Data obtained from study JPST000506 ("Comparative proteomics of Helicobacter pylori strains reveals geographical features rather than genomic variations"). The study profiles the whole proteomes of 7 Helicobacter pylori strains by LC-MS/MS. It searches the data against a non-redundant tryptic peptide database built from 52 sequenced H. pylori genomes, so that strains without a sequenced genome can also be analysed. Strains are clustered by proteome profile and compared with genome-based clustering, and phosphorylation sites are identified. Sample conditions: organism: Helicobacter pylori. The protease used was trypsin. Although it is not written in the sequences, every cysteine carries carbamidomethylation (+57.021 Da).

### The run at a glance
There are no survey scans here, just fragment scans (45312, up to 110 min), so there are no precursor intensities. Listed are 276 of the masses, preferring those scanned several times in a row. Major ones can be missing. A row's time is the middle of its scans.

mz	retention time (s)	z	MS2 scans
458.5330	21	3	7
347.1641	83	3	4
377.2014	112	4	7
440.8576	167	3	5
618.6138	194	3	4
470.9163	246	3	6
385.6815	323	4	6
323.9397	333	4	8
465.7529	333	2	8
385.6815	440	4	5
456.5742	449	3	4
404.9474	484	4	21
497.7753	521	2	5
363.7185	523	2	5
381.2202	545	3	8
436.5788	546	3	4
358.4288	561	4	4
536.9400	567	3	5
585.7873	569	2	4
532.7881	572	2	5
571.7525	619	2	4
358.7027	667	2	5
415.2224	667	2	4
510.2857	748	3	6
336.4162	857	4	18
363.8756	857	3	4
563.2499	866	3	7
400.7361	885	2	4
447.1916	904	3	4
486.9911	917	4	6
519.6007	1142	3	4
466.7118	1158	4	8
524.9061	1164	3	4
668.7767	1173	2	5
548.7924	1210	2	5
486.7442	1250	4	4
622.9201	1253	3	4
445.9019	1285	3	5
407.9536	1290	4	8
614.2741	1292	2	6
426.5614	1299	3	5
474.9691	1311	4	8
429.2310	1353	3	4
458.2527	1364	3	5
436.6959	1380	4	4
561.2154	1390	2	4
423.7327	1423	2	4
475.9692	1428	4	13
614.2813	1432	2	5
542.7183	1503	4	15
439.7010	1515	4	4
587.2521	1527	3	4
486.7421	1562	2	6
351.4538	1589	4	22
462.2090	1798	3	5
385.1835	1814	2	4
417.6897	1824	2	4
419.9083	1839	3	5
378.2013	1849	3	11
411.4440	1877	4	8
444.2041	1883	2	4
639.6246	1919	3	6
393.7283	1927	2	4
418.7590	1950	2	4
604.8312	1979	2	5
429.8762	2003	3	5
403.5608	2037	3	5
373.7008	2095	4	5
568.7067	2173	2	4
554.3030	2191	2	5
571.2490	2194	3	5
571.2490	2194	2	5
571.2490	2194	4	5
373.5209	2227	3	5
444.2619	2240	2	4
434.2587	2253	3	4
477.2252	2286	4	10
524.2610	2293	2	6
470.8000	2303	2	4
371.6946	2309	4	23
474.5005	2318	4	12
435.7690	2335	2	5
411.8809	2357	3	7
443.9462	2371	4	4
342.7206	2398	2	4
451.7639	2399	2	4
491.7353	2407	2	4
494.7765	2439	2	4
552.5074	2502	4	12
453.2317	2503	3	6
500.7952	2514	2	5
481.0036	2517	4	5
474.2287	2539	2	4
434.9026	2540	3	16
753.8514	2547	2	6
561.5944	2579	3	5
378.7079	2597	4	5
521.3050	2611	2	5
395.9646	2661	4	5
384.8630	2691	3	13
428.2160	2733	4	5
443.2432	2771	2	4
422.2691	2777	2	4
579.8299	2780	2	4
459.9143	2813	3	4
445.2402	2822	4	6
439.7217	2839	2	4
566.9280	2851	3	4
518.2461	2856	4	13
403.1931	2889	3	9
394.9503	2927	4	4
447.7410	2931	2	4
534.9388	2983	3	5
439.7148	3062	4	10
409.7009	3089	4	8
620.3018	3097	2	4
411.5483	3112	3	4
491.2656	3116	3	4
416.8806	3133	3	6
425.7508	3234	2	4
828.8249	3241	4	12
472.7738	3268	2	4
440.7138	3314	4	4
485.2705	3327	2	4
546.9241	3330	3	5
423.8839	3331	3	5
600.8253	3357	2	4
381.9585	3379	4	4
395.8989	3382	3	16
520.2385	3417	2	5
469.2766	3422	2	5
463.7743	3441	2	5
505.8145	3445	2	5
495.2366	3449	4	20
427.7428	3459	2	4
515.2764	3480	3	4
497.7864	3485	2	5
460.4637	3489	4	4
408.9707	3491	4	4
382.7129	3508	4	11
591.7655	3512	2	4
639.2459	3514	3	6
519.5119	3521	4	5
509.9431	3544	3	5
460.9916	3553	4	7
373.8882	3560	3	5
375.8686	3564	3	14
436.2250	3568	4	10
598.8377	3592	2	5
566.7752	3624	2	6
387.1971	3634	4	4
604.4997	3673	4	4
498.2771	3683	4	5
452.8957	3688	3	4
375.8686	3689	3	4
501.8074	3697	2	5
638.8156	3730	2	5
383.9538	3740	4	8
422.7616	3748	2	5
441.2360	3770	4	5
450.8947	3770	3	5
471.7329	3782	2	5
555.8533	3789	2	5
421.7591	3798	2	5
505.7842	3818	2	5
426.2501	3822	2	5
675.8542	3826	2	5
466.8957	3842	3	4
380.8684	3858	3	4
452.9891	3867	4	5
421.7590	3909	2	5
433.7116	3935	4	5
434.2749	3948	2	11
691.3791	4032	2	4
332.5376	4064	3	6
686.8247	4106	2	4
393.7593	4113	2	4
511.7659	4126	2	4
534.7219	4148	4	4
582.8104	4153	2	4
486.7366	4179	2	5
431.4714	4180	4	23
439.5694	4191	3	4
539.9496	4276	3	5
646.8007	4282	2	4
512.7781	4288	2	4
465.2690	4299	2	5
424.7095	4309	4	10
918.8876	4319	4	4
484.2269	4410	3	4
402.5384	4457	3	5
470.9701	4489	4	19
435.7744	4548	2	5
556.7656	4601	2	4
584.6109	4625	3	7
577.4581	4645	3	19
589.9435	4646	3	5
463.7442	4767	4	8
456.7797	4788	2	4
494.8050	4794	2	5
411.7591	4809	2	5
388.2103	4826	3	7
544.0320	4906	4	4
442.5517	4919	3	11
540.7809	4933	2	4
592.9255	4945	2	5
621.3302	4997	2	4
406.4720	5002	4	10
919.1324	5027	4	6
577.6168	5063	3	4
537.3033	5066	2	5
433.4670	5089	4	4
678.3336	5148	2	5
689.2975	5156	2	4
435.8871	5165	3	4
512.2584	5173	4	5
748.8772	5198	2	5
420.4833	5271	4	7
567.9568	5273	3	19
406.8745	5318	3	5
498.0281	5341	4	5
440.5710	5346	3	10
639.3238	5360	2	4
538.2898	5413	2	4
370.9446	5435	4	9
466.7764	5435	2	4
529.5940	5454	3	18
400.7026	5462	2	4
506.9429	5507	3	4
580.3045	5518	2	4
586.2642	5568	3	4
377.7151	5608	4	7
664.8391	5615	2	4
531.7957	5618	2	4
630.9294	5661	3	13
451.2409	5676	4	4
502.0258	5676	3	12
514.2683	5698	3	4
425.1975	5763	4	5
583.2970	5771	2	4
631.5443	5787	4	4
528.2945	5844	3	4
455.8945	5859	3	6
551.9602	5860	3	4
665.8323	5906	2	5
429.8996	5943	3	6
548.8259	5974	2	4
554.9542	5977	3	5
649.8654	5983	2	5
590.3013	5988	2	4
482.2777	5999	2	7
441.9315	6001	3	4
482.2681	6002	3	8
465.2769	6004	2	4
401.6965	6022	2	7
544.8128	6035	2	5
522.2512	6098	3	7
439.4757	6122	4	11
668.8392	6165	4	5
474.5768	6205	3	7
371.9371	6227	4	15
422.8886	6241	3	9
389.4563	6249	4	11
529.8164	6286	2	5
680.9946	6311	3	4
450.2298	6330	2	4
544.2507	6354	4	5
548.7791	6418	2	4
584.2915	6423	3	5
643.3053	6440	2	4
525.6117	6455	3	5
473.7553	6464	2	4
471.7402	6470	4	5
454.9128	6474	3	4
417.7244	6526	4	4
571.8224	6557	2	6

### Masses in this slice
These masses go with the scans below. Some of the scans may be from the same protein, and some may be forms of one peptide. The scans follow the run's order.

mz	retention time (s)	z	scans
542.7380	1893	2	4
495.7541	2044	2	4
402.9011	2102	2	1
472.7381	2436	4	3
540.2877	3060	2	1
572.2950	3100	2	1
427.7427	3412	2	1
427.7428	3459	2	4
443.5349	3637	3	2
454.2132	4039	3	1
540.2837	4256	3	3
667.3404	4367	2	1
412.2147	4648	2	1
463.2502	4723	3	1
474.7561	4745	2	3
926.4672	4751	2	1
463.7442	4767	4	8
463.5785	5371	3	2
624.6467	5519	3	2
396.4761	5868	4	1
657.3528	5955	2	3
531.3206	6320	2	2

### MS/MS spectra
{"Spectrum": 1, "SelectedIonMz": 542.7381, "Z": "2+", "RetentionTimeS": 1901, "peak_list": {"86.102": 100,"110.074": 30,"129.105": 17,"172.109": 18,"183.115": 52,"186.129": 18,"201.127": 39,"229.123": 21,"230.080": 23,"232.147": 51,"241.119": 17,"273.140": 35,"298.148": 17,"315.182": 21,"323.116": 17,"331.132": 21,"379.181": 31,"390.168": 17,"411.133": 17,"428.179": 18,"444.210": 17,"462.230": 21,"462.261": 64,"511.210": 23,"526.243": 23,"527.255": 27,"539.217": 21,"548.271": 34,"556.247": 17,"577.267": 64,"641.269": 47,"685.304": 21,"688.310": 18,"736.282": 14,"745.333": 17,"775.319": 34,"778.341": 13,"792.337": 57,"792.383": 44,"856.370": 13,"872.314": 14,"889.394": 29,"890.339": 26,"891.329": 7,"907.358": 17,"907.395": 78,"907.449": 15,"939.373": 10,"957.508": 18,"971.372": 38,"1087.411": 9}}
Matches:
1. LDNTDFM(+15.99)GR - fairly confident, 90%
Protein: RNA-binding protein (EGM89_01780, A0AB74KNA1)
Fragment annotation:
y8-CH4SO 907.395
y5 641.269
a2 201.127
y8 971.372
y3 379.181
y4 526.243
b4 444.210
y7 856.370

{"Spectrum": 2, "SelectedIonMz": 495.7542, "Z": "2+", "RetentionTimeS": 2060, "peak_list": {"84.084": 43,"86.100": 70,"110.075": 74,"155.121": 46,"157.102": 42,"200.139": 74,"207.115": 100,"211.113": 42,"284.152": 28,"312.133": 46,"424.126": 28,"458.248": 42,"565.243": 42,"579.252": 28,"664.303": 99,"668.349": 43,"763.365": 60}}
Matches:
1. NLVVTECR - fairly confident, 90%
Protein: Small ribosomal subunit protein bS21 (rpsU, P56028)
Fragment annotation:
y5 664.303
a2 200.139
y6 763.365
y4 565.243

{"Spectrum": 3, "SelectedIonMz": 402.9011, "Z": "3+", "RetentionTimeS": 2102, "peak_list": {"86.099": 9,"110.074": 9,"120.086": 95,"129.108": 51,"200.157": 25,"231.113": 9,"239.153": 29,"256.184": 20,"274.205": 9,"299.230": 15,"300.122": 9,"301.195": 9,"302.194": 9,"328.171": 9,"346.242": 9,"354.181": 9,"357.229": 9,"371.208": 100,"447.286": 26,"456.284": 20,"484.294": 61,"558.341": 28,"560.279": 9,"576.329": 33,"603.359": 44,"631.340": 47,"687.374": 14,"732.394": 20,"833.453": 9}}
Matches:
1. VRDLFETAKK - confident, 98%
Protein: ATP-dependent zinc metalloprotease FtsH (ftsH, P71408)
Fragment annotation:
b3 371.208
b4 484.294
b5 631.340
a5 603.359
y5 576.329
b2-NH3 239.153
y4 447.286
immonium L/I 86.099
y3 346.242
b3-NH3 354.181

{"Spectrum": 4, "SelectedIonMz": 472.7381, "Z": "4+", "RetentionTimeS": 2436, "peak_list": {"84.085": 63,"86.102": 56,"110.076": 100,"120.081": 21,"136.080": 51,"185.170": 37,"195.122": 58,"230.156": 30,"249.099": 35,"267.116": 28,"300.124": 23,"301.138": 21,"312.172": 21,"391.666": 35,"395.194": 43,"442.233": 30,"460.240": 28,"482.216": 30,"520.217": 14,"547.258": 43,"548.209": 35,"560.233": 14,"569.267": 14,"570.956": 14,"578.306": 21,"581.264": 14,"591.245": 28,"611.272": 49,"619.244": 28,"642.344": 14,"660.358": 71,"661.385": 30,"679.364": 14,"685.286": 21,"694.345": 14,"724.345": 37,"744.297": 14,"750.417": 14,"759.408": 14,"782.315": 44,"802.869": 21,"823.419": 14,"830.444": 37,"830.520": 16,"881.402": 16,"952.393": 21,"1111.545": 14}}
Matches:
1. IVAYHESGHAVISEM(+15.99)TK - fairly confident, 90%
Protein: ATP-dependent zinc metalloprotease FtsH (ftsH, P71408)
Fragment annotation:
y5 611.272
y3 395.194
y6 724.345
y4-CH4SO 460.240
y14(2+) 802.869
y7 823.419

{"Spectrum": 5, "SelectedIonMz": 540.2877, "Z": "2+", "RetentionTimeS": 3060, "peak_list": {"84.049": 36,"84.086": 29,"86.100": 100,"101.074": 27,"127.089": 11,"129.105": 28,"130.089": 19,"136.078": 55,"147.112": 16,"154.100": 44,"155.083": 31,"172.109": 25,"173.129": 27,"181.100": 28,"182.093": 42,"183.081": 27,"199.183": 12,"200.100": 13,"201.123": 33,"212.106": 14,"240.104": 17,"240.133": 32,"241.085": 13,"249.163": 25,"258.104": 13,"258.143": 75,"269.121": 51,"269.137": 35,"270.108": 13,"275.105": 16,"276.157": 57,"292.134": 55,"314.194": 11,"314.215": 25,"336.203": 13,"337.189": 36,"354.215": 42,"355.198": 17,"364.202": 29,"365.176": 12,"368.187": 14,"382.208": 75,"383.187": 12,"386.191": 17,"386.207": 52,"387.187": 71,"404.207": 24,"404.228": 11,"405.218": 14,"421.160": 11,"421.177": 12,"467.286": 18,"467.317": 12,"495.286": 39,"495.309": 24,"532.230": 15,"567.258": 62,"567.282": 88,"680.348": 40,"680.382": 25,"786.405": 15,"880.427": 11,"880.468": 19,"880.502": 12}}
Matches:
1. QASLIYQEK - confident, 99%
Protein: ATP-dependent nuclease subunit B (EC547_04070, A0AB37UZQ9)
Fragment annotation:
y4 567.282
y2-H2O 258.143
b4-H2O 382.208
y3-NH3 387.187
y2 276.157
immonium Y 136.078
y3-H2O 386.207
b3-H2O 269.121
b2-H2O 182.093
y5 680.348
b5-H2O 495.286
int. SL 201.123
a2 172.109
y3 404.207
y7 880.468
y1 147.112
b7-H2O 786.405
b3-NH3 270.108
b2 200.100
int. QE 258.104
b4-NH3 383.187

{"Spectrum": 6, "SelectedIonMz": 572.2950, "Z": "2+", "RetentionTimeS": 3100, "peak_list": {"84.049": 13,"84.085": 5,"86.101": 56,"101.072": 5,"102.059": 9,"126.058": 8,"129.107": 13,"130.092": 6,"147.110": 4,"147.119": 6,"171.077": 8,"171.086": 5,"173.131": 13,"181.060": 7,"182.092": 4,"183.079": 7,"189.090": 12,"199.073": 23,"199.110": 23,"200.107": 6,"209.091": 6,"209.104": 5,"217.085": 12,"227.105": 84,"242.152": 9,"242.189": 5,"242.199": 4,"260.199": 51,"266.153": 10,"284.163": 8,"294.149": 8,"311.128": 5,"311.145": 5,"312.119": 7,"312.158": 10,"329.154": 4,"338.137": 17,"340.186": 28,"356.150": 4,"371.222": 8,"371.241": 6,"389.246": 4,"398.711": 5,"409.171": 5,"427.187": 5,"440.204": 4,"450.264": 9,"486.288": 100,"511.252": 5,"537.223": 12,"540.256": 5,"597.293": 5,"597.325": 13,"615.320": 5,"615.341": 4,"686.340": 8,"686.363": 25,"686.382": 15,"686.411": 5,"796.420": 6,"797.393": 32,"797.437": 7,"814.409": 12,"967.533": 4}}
Matches:
1. ESIQAEPELK - confident, 99%
Protein: ATP-dependent nuclease subunit B (EC547_04070, A0AB37UZQ9)
Fragment annotation:
y4 486.288
y2 260.199
y7-NH3 797.393
y6 686.363
b2-H2O 199.073
int. EPE-H2O 338.137
y5-H2O 597.325
a2 189.090
b2 217.085
b3-H2O 312.158
y3-H2O 371.222
y7-H2O 796.420
y2-H2O 242.189
immonium Q 101.072
int. AEPE 427.187
b5-H2O 511.252
y7-H2O(2+) 398.711
int. EPE 356.150
y5 615.341
y1 147.110
y3 389.246

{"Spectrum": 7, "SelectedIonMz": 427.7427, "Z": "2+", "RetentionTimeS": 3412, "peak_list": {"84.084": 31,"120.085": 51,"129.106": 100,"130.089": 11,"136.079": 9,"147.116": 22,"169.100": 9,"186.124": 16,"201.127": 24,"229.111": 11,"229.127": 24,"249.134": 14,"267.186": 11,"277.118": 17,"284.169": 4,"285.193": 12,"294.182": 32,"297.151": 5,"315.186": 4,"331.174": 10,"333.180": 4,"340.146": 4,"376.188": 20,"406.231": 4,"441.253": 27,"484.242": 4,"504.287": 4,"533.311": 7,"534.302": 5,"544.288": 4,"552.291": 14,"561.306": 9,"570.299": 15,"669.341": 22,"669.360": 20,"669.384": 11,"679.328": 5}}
Matches:
1. GKVEFFK - confident, 98%
Protein: DUF953 domain-containing protein (C2R72_00835, A0A2T6Q139)
Fragment annotation:
y2 294.182
y3 441.253
int. VEF 376.188
y5 669.360
b2 186.124
y4 570.299
b3 285.193
b3-H2O 267.186
b2-NH3 169.100
b5 561.306
a5 533.311

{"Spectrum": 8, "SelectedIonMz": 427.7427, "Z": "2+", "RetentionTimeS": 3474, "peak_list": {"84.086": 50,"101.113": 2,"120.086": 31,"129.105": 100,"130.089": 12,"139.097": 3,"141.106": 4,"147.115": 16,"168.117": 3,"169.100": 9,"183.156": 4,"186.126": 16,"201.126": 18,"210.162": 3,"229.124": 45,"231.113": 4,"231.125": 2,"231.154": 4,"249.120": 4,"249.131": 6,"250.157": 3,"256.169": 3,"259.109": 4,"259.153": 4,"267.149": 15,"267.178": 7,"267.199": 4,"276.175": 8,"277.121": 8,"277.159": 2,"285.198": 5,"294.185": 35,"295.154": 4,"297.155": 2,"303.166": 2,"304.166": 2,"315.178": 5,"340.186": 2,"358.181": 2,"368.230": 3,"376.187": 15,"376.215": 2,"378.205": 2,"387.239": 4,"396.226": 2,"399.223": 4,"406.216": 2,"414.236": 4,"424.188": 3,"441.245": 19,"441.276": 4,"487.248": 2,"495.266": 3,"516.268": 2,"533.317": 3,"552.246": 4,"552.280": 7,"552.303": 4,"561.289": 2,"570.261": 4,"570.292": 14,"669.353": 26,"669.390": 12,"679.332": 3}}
Same precursor as scan 7. The peaks in common include that scan's b2, y2, y3, y4 and y5.
Matches:
1. GKVEFFK - confident, 99%
Protein: DUF953 domain-containing protein (C2R72_00835, A0A2T6Q139)
Fragment annotation:
y2 294.185
y5 669.353
y3 441.245
y1 147.115
b2 186.126
int. VEF 376.187
y4 570.292
y1-NH3 130.089
b2-NH3 169.100
b3-H2O 267.178
y4-H2O 552.280
b4 414.236
int. EFF 424.188
y2-NH3 277.159
b4-H2O 396.226

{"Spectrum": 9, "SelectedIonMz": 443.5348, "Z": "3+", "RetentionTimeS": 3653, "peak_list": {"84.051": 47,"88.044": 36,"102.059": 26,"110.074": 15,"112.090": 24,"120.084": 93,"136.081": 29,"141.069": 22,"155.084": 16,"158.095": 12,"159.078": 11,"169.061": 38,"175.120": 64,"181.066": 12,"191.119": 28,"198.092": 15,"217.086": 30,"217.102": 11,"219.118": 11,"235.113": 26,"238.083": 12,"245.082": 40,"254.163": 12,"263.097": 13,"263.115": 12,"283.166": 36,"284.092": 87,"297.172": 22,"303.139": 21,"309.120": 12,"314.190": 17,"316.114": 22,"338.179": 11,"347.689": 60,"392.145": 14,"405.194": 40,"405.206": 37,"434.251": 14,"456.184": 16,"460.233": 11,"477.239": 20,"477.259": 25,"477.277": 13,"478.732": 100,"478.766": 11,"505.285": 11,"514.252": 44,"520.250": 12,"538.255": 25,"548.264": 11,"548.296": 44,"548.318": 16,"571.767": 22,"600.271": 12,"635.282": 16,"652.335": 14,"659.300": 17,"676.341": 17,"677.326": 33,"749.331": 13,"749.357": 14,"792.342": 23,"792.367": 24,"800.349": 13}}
Matches:
1. EGDAFDEAYRR - confident, 99%
Protein: Small ribosomal subunit protein bS21 (rpsU, P56028)
Fragment annotation:
y7(2+) 478.732
immonium F 120.084
b3-H2O 284.092
y1 175.120
y5(2+) 347.689
y8(2+) 514.252
y4-NH3 548.296
y6(2+) 405.194
b2-H2O 169.061
y4(2+) 283.166
y5-NH3 677.326
y3-NH3 477.259
y6-NH3 792.367
y9(2+) 571.767
int. DEA 316.114
y2-NH3 314.190
y5-H2O 676.341
int. FDE 392.145
y1-NH3 158.095
int. EAYR 520.250
y10(2+) 600.271
a2 159.078

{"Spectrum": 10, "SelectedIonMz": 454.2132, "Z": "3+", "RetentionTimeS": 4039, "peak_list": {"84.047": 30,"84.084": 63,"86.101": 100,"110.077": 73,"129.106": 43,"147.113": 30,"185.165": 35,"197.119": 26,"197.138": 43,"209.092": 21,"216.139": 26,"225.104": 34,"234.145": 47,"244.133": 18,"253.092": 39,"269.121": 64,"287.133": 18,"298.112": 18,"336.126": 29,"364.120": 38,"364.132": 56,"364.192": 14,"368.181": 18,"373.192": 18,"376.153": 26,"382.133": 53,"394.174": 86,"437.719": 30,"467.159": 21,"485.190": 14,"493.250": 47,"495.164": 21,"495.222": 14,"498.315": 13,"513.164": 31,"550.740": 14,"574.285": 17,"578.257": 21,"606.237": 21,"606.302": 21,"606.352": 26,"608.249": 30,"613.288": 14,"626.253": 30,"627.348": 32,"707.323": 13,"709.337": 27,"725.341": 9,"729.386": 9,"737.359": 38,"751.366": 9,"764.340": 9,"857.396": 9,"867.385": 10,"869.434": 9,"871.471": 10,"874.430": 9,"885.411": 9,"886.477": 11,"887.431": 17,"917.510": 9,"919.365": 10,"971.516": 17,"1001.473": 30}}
Matches:
1. ELEDHMIVCSK - confident, 99%
Protein: Prokaryotic metallothionein family protein (B0X69_09025, A0A4Y4T7R6)
Fragment annotation:
y3 394.174
y4 493.250
y2 234.145
y6 737.359
y1 147.113
y7(2+) 437.719
y8(2+) 495.222
y9-H2O(2+) 550.740
y7-NH3 857.396
y7 874.430

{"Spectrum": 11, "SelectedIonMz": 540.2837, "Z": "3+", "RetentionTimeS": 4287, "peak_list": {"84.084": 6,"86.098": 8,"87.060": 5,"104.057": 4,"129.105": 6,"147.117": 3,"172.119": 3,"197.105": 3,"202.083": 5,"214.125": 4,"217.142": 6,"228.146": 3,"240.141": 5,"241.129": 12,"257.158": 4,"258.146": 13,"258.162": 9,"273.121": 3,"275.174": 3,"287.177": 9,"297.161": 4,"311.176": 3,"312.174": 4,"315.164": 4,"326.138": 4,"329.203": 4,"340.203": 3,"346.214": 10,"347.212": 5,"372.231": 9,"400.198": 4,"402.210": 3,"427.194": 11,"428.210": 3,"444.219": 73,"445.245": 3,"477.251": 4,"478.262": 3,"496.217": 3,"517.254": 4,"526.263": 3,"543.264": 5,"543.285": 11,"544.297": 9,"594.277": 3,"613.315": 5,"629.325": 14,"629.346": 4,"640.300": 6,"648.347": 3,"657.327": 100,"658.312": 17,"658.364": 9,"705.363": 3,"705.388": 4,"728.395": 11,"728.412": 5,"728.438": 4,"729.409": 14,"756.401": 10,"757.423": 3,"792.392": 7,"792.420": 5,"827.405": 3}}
Matches:
1. TRADVNVASGGLMAQK isolated at M+1 - fairly confident, 90%
Protein: TonB-dependent receptor (B0X41_01930, A0AB36KEU0)
Fragment annotation:
b6 657.327
b4 444.219
y2-NH3 258.146
b2-NH3 241.129
b4-NH3 427.194
b5 543.285
b7 756.401
y3 346.214
immonium L/I 86.098
b6-NH3 640.300
int. SGG 202.083
y4 477.251
y2 275.174
int. ASGG 273.121
int. RA 228.146
b5-NH3 526.263

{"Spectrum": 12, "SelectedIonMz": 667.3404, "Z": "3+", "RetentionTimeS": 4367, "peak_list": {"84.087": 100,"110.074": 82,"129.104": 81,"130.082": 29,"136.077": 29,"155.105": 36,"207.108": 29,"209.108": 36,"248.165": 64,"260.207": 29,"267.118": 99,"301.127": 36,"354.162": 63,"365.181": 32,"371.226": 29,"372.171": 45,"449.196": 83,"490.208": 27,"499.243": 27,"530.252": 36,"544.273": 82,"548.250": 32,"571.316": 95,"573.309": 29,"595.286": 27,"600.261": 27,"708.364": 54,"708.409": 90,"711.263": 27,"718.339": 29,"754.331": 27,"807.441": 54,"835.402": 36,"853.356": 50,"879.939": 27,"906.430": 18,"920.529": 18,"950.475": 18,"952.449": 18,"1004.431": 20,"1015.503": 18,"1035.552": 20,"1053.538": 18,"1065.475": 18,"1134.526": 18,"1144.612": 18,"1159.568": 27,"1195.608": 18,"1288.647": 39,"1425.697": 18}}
Matches:
1. KIVAYHESGHAVISEMTK - fairly confident, 90%
Protein: ATP-dependent zinc metalloprotease FtsH (ftsH, P71408)
Fragment annotation:
immonium H 110.074
y1-H2O 129.104
y2 248.165
y6 708.364
y7 807.441
y12 1288.647
immonium Y 136.077
y5 595.286
y16(2+) 879.939
y11 1159.568
y13 1425.697

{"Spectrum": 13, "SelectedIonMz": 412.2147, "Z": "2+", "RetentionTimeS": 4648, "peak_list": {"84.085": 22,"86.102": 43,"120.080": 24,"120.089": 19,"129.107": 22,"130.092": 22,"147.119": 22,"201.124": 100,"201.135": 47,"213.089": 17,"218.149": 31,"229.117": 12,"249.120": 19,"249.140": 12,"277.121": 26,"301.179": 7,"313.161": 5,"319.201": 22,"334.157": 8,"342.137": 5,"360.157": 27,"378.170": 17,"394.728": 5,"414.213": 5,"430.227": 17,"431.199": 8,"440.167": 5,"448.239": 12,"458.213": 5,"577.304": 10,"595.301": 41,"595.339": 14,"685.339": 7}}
Matches:
1. DLFETAK - fairly confident, 95%
Protein: ATP-dependent zinc metalloprotease FtsH (ftsH, P71408)
Fragment annotation:
a2 201.124
y5 595.301
y2 218.149
immonium F 120.080
y3 319.201
y4-H2O 430.227
b2 229.117
y4 448.239
y5-H2O 577.304

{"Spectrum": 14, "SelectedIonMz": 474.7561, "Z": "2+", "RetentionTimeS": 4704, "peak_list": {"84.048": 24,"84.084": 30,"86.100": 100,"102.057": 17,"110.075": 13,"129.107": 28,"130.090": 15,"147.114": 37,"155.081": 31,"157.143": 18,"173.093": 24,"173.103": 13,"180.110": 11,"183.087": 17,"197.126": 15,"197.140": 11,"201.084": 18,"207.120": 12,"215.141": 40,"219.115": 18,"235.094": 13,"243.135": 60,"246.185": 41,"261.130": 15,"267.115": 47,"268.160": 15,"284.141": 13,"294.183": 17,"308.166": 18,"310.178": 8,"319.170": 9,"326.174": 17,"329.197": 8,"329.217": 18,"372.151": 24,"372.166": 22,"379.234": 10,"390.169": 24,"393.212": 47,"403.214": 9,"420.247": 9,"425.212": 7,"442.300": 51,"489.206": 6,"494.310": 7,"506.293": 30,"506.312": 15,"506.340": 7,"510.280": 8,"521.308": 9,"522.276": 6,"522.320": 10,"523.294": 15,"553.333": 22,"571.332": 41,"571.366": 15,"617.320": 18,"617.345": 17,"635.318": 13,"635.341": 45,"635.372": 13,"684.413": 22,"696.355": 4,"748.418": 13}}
Matches:
1. EAIEIM(+15.99)VK - confident, 99%
Protein: ATP-dependent zinc metalloprotease FtsH (ftsH, P71408)
Fragment annotation:
y4-CH4SO 442.300
y3 393.212
y5 635.341
y2 246.185
y1 147.114
y4 506.293
a2 173.093
b2 201.084
y3-CH4SO 329.217
y5-H2O 617.320
y6 748.418

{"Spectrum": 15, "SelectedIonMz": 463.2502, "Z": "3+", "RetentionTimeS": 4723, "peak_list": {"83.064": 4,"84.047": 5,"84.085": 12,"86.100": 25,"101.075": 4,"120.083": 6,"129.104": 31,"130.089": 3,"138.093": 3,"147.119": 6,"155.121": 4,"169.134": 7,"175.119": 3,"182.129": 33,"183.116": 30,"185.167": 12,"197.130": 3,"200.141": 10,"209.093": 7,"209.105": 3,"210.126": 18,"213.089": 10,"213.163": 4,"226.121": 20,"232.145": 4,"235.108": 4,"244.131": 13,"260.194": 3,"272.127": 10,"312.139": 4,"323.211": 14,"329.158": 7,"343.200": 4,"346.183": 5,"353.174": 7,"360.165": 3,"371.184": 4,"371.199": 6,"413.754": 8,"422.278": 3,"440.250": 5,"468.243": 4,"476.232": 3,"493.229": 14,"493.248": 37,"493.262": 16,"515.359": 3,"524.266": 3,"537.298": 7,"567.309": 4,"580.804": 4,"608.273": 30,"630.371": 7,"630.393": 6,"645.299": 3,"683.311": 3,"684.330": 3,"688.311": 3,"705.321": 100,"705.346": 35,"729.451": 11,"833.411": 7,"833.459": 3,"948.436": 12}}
Matches:
1. QVLVDKPDFNGR - confident, 99%
Protein: ATP-dependent zinc metalloprotease FtsH (ftsH, P71408)
Fragment annotation:
y6 705.321
y4 493.248
y5 608.273
b2-H2O 210.126
b3-H2O 323.211
y8 948.436
a2 200.141
y6(2+) 353.174
y7 833.411
b5-H2O 537.298
y3-NH3 329.158
immonium F 120.083
y3 346.183
int. VDKP 440.250
y2 232.145
y10(2+) 580.804
b4-H2O 422.278
y1 175.119
y6-NH3 688.311
y9(2+) 524.266
y4-NH3 476.232

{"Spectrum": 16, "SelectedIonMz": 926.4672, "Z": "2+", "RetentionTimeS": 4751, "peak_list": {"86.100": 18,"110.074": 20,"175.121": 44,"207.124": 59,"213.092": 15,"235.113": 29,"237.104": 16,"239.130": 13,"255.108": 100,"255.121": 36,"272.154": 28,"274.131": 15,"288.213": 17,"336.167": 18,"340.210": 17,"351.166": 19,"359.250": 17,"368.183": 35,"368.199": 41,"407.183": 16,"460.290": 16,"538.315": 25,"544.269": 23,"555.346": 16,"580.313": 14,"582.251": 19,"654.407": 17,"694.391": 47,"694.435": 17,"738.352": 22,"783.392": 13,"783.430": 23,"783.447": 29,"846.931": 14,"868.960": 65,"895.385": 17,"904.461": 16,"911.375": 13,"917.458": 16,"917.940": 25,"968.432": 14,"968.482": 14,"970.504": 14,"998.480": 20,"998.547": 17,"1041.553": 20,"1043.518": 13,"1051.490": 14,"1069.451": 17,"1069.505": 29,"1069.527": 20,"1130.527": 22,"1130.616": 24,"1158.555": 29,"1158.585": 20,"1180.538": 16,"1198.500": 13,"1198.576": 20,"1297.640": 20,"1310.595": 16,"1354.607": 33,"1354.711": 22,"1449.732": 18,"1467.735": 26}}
Matches:
1. DRIIGVETGGCPHTAIR - confident, 99%
Protein: Urease accessory protein UreG (ureG, Q9ZMZ7)
Fragment annotation:
b2-NH3 255.108
y16(2+) 868.960
y6 694.391
y1 175.121
b3-NH3 368.199
b11 1158.555
y14 1467.735
b7 783.430
b14-H2O(2+) 738.352
immonium H 110.074
y10 1069.527
y11 1198.576
y12 1297.640
int. PHT 336.167
y14-H2O 1449.732
y11-H2O 1180.538
y4 460.290
parent-H2O(2+) 917.458
y5-NH3 580.313
y9 968.482
y10-H2O 1051.490

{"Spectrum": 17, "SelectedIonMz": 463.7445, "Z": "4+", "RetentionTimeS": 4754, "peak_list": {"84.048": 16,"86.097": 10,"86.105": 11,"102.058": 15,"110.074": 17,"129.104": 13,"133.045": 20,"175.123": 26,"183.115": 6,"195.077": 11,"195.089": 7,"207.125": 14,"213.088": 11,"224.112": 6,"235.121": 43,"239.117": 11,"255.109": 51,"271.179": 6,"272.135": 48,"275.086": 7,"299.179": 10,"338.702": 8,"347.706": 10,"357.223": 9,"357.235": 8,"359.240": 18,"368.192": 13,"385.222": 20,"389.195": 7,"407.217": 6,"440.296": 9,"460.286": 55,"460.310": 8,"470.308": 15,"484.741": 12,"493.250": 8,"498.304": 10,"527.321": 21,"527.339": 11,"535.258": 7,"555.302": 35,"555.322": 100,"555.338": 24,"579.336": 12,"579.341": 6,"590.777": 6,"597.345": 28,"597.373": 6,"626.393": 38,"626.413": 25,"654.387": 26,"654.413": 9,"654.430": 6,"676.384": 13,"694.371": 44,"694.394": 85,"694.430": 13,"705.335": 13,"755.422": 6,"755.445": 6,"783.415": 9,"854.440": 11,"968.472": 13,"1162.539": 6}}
The same neutral mass as scan 16, at another charge and at about the same time. Shared peaks include that scan's y4, y6 and y9.
Matches:
1. DRIIGVETGGCPHTAIR - confident, 99%
Protein: Urease accessory protein UreG (ureG, Q9ZMZ7)
Fragment annotation:
b5 555.322
y6 694.394
y4 460.286
b2-NH3 255.109
b2 272.135
int. PH 235.121
y5 597.345
b6 654.387
b3 385.222
y3 359.240
immonium H 110.074
a4 470.308
int. PH-CO 207.125
b3-NH3 368.192
y6-H2O 676.384
y9 968.472
y9(2+) 484.741
y5-H2O 579.336
y7 854.440
immonium L/I 86.097
y5(2+) 299.179
b4 498.304
y6(2+) 347.706
int. RIIG 440.296
a3 357.223
y6-H2O(2+) 338.702
y10(2+) 535.258
y2-NH3 271.179
y11-H2O(2+) 590.777

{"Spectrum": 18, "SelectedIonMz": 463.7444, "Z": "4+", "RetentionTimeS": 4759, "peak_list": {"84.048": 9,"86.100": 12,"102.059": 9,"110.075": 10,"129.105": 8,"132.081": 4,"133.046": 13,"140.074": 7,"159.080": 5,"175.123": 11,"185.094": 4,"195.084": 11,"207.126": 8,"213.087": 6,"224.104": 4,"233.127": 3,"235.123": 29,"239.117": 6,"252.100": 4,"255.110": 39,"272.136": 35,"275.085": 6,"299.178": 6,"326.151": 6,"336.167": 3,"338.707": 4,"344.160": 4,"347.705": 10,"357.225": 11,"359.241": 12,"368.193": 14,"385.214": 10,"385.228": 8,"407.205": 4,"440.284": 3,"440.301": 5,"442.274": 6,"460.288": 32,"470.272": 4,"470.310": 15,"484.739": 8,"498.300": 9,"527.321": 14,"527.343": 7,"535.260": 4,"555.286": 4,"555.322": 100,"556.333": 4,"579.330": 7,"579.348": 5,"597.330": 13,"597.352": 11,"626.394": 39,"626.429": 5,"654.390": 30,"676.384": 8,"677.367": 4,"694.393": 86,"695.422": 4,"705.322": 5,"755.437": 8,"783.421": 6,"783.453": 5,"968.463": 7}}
Same precursor as scan 17 and at about the same time. Recurring here: scan 17's y4, y5, y5(2+), y6, y6(2+), y9, y9(2+) and y10(2+).
Matches:
1. DRIIGVETGGCPHTAIR - confident, 99%
Protein: Urease accessory protein UreG (ureG, Q9ZMZ7)
Fragment annotation:
b5 555.322
y6 694.393
b2-NH3 255.110
a6 626.394
b2 272.136
y4 460.288
b6 654.390
b3-NH3 368.193
y3 359.241
y5 597.352
a3 357.225
y6(2+) 347.705
b3 385.214
b4 498.300
y9(2+) 484.739
a7 755.437
y6-H2O 676.384
y9 968.463
y5-H2O 579.330
b7 783.421
y5(2+) 299.178
y4-H2O 442.274
int. PHTA 407.205
y6-NH3 677.367
y10(2+) 535.260
int. PHT 336.167

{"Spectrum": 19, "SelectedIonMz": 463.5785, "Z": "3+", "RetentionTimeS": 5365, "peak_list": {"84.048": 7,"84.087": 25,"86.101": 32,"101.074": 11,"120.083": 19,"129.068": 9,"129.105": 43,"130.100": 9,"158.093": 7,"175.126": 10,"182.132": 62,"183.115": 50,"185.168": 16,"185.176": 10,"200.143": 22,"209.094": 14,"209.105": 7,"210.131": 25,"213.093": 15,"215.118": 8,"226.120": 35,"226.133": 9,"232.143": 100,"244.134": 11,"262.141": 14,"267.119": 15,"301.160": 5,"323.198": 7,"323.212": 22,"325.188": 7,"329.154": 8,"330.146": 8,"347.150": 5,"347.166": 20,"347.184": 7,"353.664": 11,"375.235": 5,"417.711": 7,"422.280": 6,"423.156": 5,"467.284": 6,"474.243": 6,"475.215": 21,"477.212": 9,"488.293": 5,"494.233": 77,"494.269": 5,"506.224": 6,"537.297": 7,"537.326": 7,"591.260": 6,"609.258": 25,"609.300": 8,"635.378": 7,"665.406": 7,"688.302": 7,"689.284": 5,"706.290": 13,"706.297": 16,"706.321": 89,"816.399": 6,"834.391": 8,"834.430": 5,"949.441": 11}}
Against scan 15, the neutral mass is about 0.98 Da heavier. Shared peaks include scan 15's y2. Shifted by that mass, divided by the ion's charge: that scan's y3 to 347.166, y4 to 494.233, y5 to 609.258, y6 to 706.321, y6(2+) to 353.664.
Matches:
1. QVLVDKPDFN(+0.98)GR - confident, 99%
Protein: ATP-dependent zinc metalloprotease FtsH (ftsH, P71408)
Fragment annotation:
y2 232.143
y6 706.321
y4 494.233
y5 609.258
b3-H2O 323.212
y8(2+) 475.215
y3 347.166
immonium F 120.083
y6(2+) 353.664
y8 949.441
y4-NH3 477.212
y3-NH3 330.146
y1-NH3 158.093
y7(2+) 417.711
y6-H2O 688.302
b5-H2O 537.297
b6-H2O 665.406
b4-H2O 422.280
y5-H2O 591.260
y7-H2O 816.399
y6-NH3 689.284

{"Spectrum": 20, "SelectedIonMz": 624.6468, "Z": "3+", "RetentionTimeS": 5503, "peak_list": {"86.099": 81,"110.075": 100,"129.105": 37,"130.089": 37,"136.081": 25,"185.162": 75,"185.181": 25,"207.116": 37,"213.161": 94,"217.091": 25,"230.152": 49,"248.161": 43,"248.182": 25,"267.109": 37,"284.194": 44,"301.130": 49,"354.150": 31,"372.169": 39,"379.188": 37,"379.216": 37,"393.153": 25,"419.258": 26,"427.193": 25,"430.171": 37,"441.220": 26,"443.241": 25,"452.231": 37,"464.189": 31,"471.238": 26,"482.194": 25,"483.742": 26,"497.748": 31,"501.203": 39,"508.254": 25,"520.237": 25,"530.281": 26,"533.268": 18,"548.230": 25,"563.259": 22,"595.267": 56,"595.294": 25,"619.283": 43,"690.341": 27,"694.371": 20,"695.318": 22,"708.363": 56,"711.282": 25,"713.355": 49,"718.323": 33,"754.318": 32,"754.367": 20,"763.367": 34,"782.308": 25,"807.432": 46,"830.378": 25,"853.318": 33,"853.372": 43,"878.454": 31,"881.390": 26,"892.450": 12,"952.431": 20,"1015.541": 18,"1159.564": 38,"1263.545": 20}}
Compared with scan 12, this peptide measures about 128.08 Da lighter. Shared peaks include scan 12's y2, y6, y7 and y11.
Matches:
1. IVAYHESGHAVISEMTK - confident, 99%
Protein: ATP-dependent zinc metalloprotease FtsH (ftsH, P71408)
Fragment annotation:
b2 213.161
immonium L/I 86.099
a2 185.162
y5 595.267
y6 708.363
b6 713.355
y2-H2O 230.152
y7 807.432
b3 284.194
y2 248.161
int. AYH 372.169
y11 1159.564
y1-NH3 130.089
int. YHE 430.171
b9(2+) 497.748
y8 878.454
y6-H2O 690.341
int. VAYH 471.238
y15(2+) 830.378
b10(2+) 533.268
y9 1015.541

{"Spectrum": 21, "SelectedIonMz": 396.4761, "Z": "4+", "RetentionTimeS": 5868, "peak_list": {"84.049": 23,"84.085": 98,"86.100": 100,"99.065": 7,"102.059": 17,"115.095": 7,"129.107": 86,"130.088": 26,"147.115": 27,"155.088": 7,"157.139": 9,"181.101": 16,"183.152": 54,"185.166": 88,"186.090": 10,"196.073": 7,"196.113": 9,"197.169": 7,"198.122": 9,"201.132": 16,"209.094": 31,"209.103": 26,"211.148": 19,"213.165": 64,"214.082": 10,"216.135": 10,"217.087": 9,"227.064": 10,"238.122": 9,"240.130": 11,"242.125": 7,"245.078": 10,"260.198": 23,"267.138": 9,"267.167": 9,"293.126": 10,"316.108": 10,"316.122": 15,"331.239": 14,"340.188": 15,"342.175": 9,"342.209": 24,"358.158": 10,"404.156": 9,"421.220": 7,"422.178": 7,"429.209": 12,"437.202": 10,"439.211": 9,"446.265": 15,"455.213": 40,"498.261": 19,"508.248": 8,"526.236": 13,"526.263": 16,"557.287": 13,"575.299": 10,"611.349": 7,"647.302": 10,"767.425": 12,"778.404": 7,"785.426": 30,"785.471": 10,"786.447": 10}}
Matches:
1. LVEPGSSKPIEDALK - tentative, 50%
2. LVEPGSSKPIEDAIK - tentative, 50%
The I/L forms fit the peaks equally well.
Protein: DUF953 domain-containing protein (C2R72_00835, A0A2T6Q139)
Fragment annotation for the leading candidate:
immonium L/I 86.100
a2 185.166
b2 213.165
y7 785.426
y1 147.115
y1-NH3 130.088
b3 342.209
y2 260.198
y4 446.265
int. PIE 340.188
y3 331.239
y5-H2O 557.287
y7-H2O 767.425
y5 575.299

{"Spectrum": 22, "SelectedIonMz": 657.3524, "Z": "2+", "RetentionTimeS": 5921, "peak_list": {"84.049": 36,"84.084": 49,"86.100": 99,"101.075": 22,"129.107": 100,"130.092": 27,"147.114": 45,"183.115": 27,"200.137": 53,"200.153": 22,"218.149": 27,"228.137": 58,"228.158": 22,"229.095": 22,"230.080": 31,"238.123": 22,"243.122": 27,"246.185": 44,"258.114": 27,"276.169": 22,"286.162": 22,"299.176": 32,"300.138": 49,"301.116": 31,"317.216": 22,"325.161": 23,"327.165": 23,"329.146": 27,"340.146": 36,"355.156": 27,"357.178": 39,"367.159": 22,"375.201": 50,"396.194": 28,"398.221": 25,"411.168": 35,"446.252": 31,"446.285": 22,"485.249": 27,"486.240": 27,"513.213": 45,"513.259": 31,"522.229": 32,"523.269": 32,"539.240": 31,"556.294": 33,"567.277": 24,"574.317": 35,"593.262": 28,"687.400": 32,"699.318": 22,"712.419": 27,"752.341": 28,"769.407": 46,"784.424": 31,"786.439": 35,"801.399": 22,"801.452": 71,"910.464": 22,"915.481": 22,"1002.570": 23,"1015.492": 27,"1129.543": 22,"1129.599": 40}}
Matches:
1. LANDVNLQEVAK - confident, 99%
Protein: ATP-dependent zinc metalloprotease FtsH (ftsH, P71408)
Fragment annotation:
y7 801.452
y1 147.114
y10 1129.599
y5 574.317
y10-H2O(2+) 556.294
b3 299.176
y6 687.400
b5 513.259
y7-NH3 784.424
b4-H2O 396.194
y2 218.149
y3 317.216

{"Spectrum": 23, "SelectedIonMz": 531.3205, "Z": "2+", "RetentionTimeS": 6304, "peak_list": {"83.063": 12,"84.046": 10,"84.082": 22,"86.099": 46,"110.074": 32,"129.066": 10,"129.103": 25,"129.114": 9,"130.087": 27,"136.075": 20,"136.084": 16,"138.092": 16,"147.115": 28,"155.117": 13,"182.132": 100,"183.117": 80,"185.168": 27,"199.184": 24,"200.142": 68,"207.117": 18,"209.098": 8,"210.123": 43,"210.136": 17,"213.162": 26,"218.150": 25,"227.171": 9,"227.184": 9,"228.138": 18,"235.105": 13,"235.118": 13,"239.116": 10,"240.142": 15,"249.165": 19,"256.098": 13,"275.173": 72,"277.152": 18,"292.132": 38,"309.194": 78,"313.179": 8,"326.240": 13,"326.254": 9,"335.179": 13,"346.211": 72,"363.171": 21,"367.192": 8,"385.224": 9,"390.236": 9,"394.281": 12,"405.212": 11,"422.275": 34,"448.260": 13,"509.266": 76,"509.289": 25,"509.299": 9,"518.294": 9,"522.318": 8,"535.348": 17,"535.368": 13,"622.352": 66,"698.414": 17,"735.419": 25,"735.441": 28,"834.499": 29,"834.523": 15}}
Matches:
1. QVVIIYAGAK - confident, 99%
Protein: ATP synthase subunit alpha (atpA, P55987)
Fragment annotation:
b3-H2O 309.194
y5 509.266
y4 346.211
y3 275.173
a2 200.142
y6 622.352
immonium L/I 86.099
b2-H2O 210.123
int. YAG 292.132
b4-H2O 422.275
y8 834.499
y7 735.441
y1 147.115
y1-NH3 130.087
int. VI 213.162
y1-H2O 129.103
y2 218.150
immonium Y 136.075
b2 228.138
b6-H2O 698.414
b5-H2O 535.368
int. IYAG 405.212
immonium Q-NH3 84.046
int. AG 129.066
int. IIY 390.236
parent-H2O(2+) 522.318

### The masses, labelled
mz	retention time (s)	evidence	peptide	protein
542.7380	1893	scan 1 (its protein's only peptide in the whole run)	LDNTDFM(+15.99)GR	RNA-binding protein (A0AB74KNA1) (rests on one peptide)
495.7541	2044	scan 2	NLVVTECR	rpsU
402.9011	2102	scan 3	VRDLFETAKK	ftsH
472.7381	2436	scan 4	IVAYHESGHAVISEM(+15.99)TK	ftsH
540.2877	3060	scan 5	QASLIYQEK	ATP-dependent nuclease subunit B (A0AB37UZQ9)
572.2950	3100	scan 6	ESIQAEPELK	ATP-dependent nuclease subunit B (A0AB37UZQ9)
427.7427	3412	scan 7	GKVEFFK	DUF953 domain-containing protein (A0A2T6Q139)
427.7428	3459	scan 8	GKVEFFK	DUF953 domain-containing protein (A0A2T6Q139)
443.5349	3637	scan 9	EGDAFDEAYRR	rpsU
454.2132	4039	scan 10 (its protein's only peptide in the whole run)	ELEDHMIVCSK	Prokaryotic metallothionein family protein (A0A4Y4T7R6) (rests on one peptide)
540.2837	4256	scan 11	TRADVNVASGGLMAQK isolated at M+1	TonB-dependent receptor (A0AB36KEU0)
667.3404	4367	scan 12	KIVAYHESGHAVISEMTK	ftsH
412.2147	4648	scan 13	DLFETAK	ftsH
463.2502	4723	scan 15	QVLVDKPDFNGR	ftsH
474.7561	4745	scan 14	EAIEIM(+15.99)VK	ftsH
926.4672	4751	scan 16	DRIIGVETGGCPHTAIR	ureG
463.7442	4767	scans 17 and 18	DRIIGVETGGCPHTAIR	ureG
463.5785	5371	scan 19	QVLVDKPDFN(+0.98)GR	ftsH
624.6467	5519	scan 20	IVAYHESGHAVISEMTK	ftsH
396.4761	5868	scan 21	LVEPGSSKPIEDALK (I or L uncertain)	DUF953 domain-containing protein (A0A2T6Q139)
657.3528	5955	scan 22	LANDVNLQEVAK	ftsH
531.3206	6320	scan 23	QVVIIYAGAK	atpA

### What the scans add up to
- Scans 2 and 9: 2 peptides of Small ribosomal subunit protein bS21 (rpsU, P56028). These scans cover residues 8-18 and 26-33 of its 70 residues.
- Scans 3, 4, 12, 13, 14, 15, 19, 20 and 22: 7 peptides of ATP-dependent zinc metalloprotease FtsH (ftsH, P71408). These scans cover residues 251-260, 336-347, 360-371, 429-446 and 587-594 of its 632 residues.
- Scans 5 and 6: 2 peptides of ATP-dependent nuclease subunit B (EC547_04070, A0AB37UZQ9). These scans cover residues 280-288 and 411-420 of its 431 residues.
- Scans 7, 8 and 21: 2 peptides of DUF953 domain-containing protein (C2R72_00835, A0A2T6Q139). These scans cover residues 47-53 and 87-101 of its 104 residues.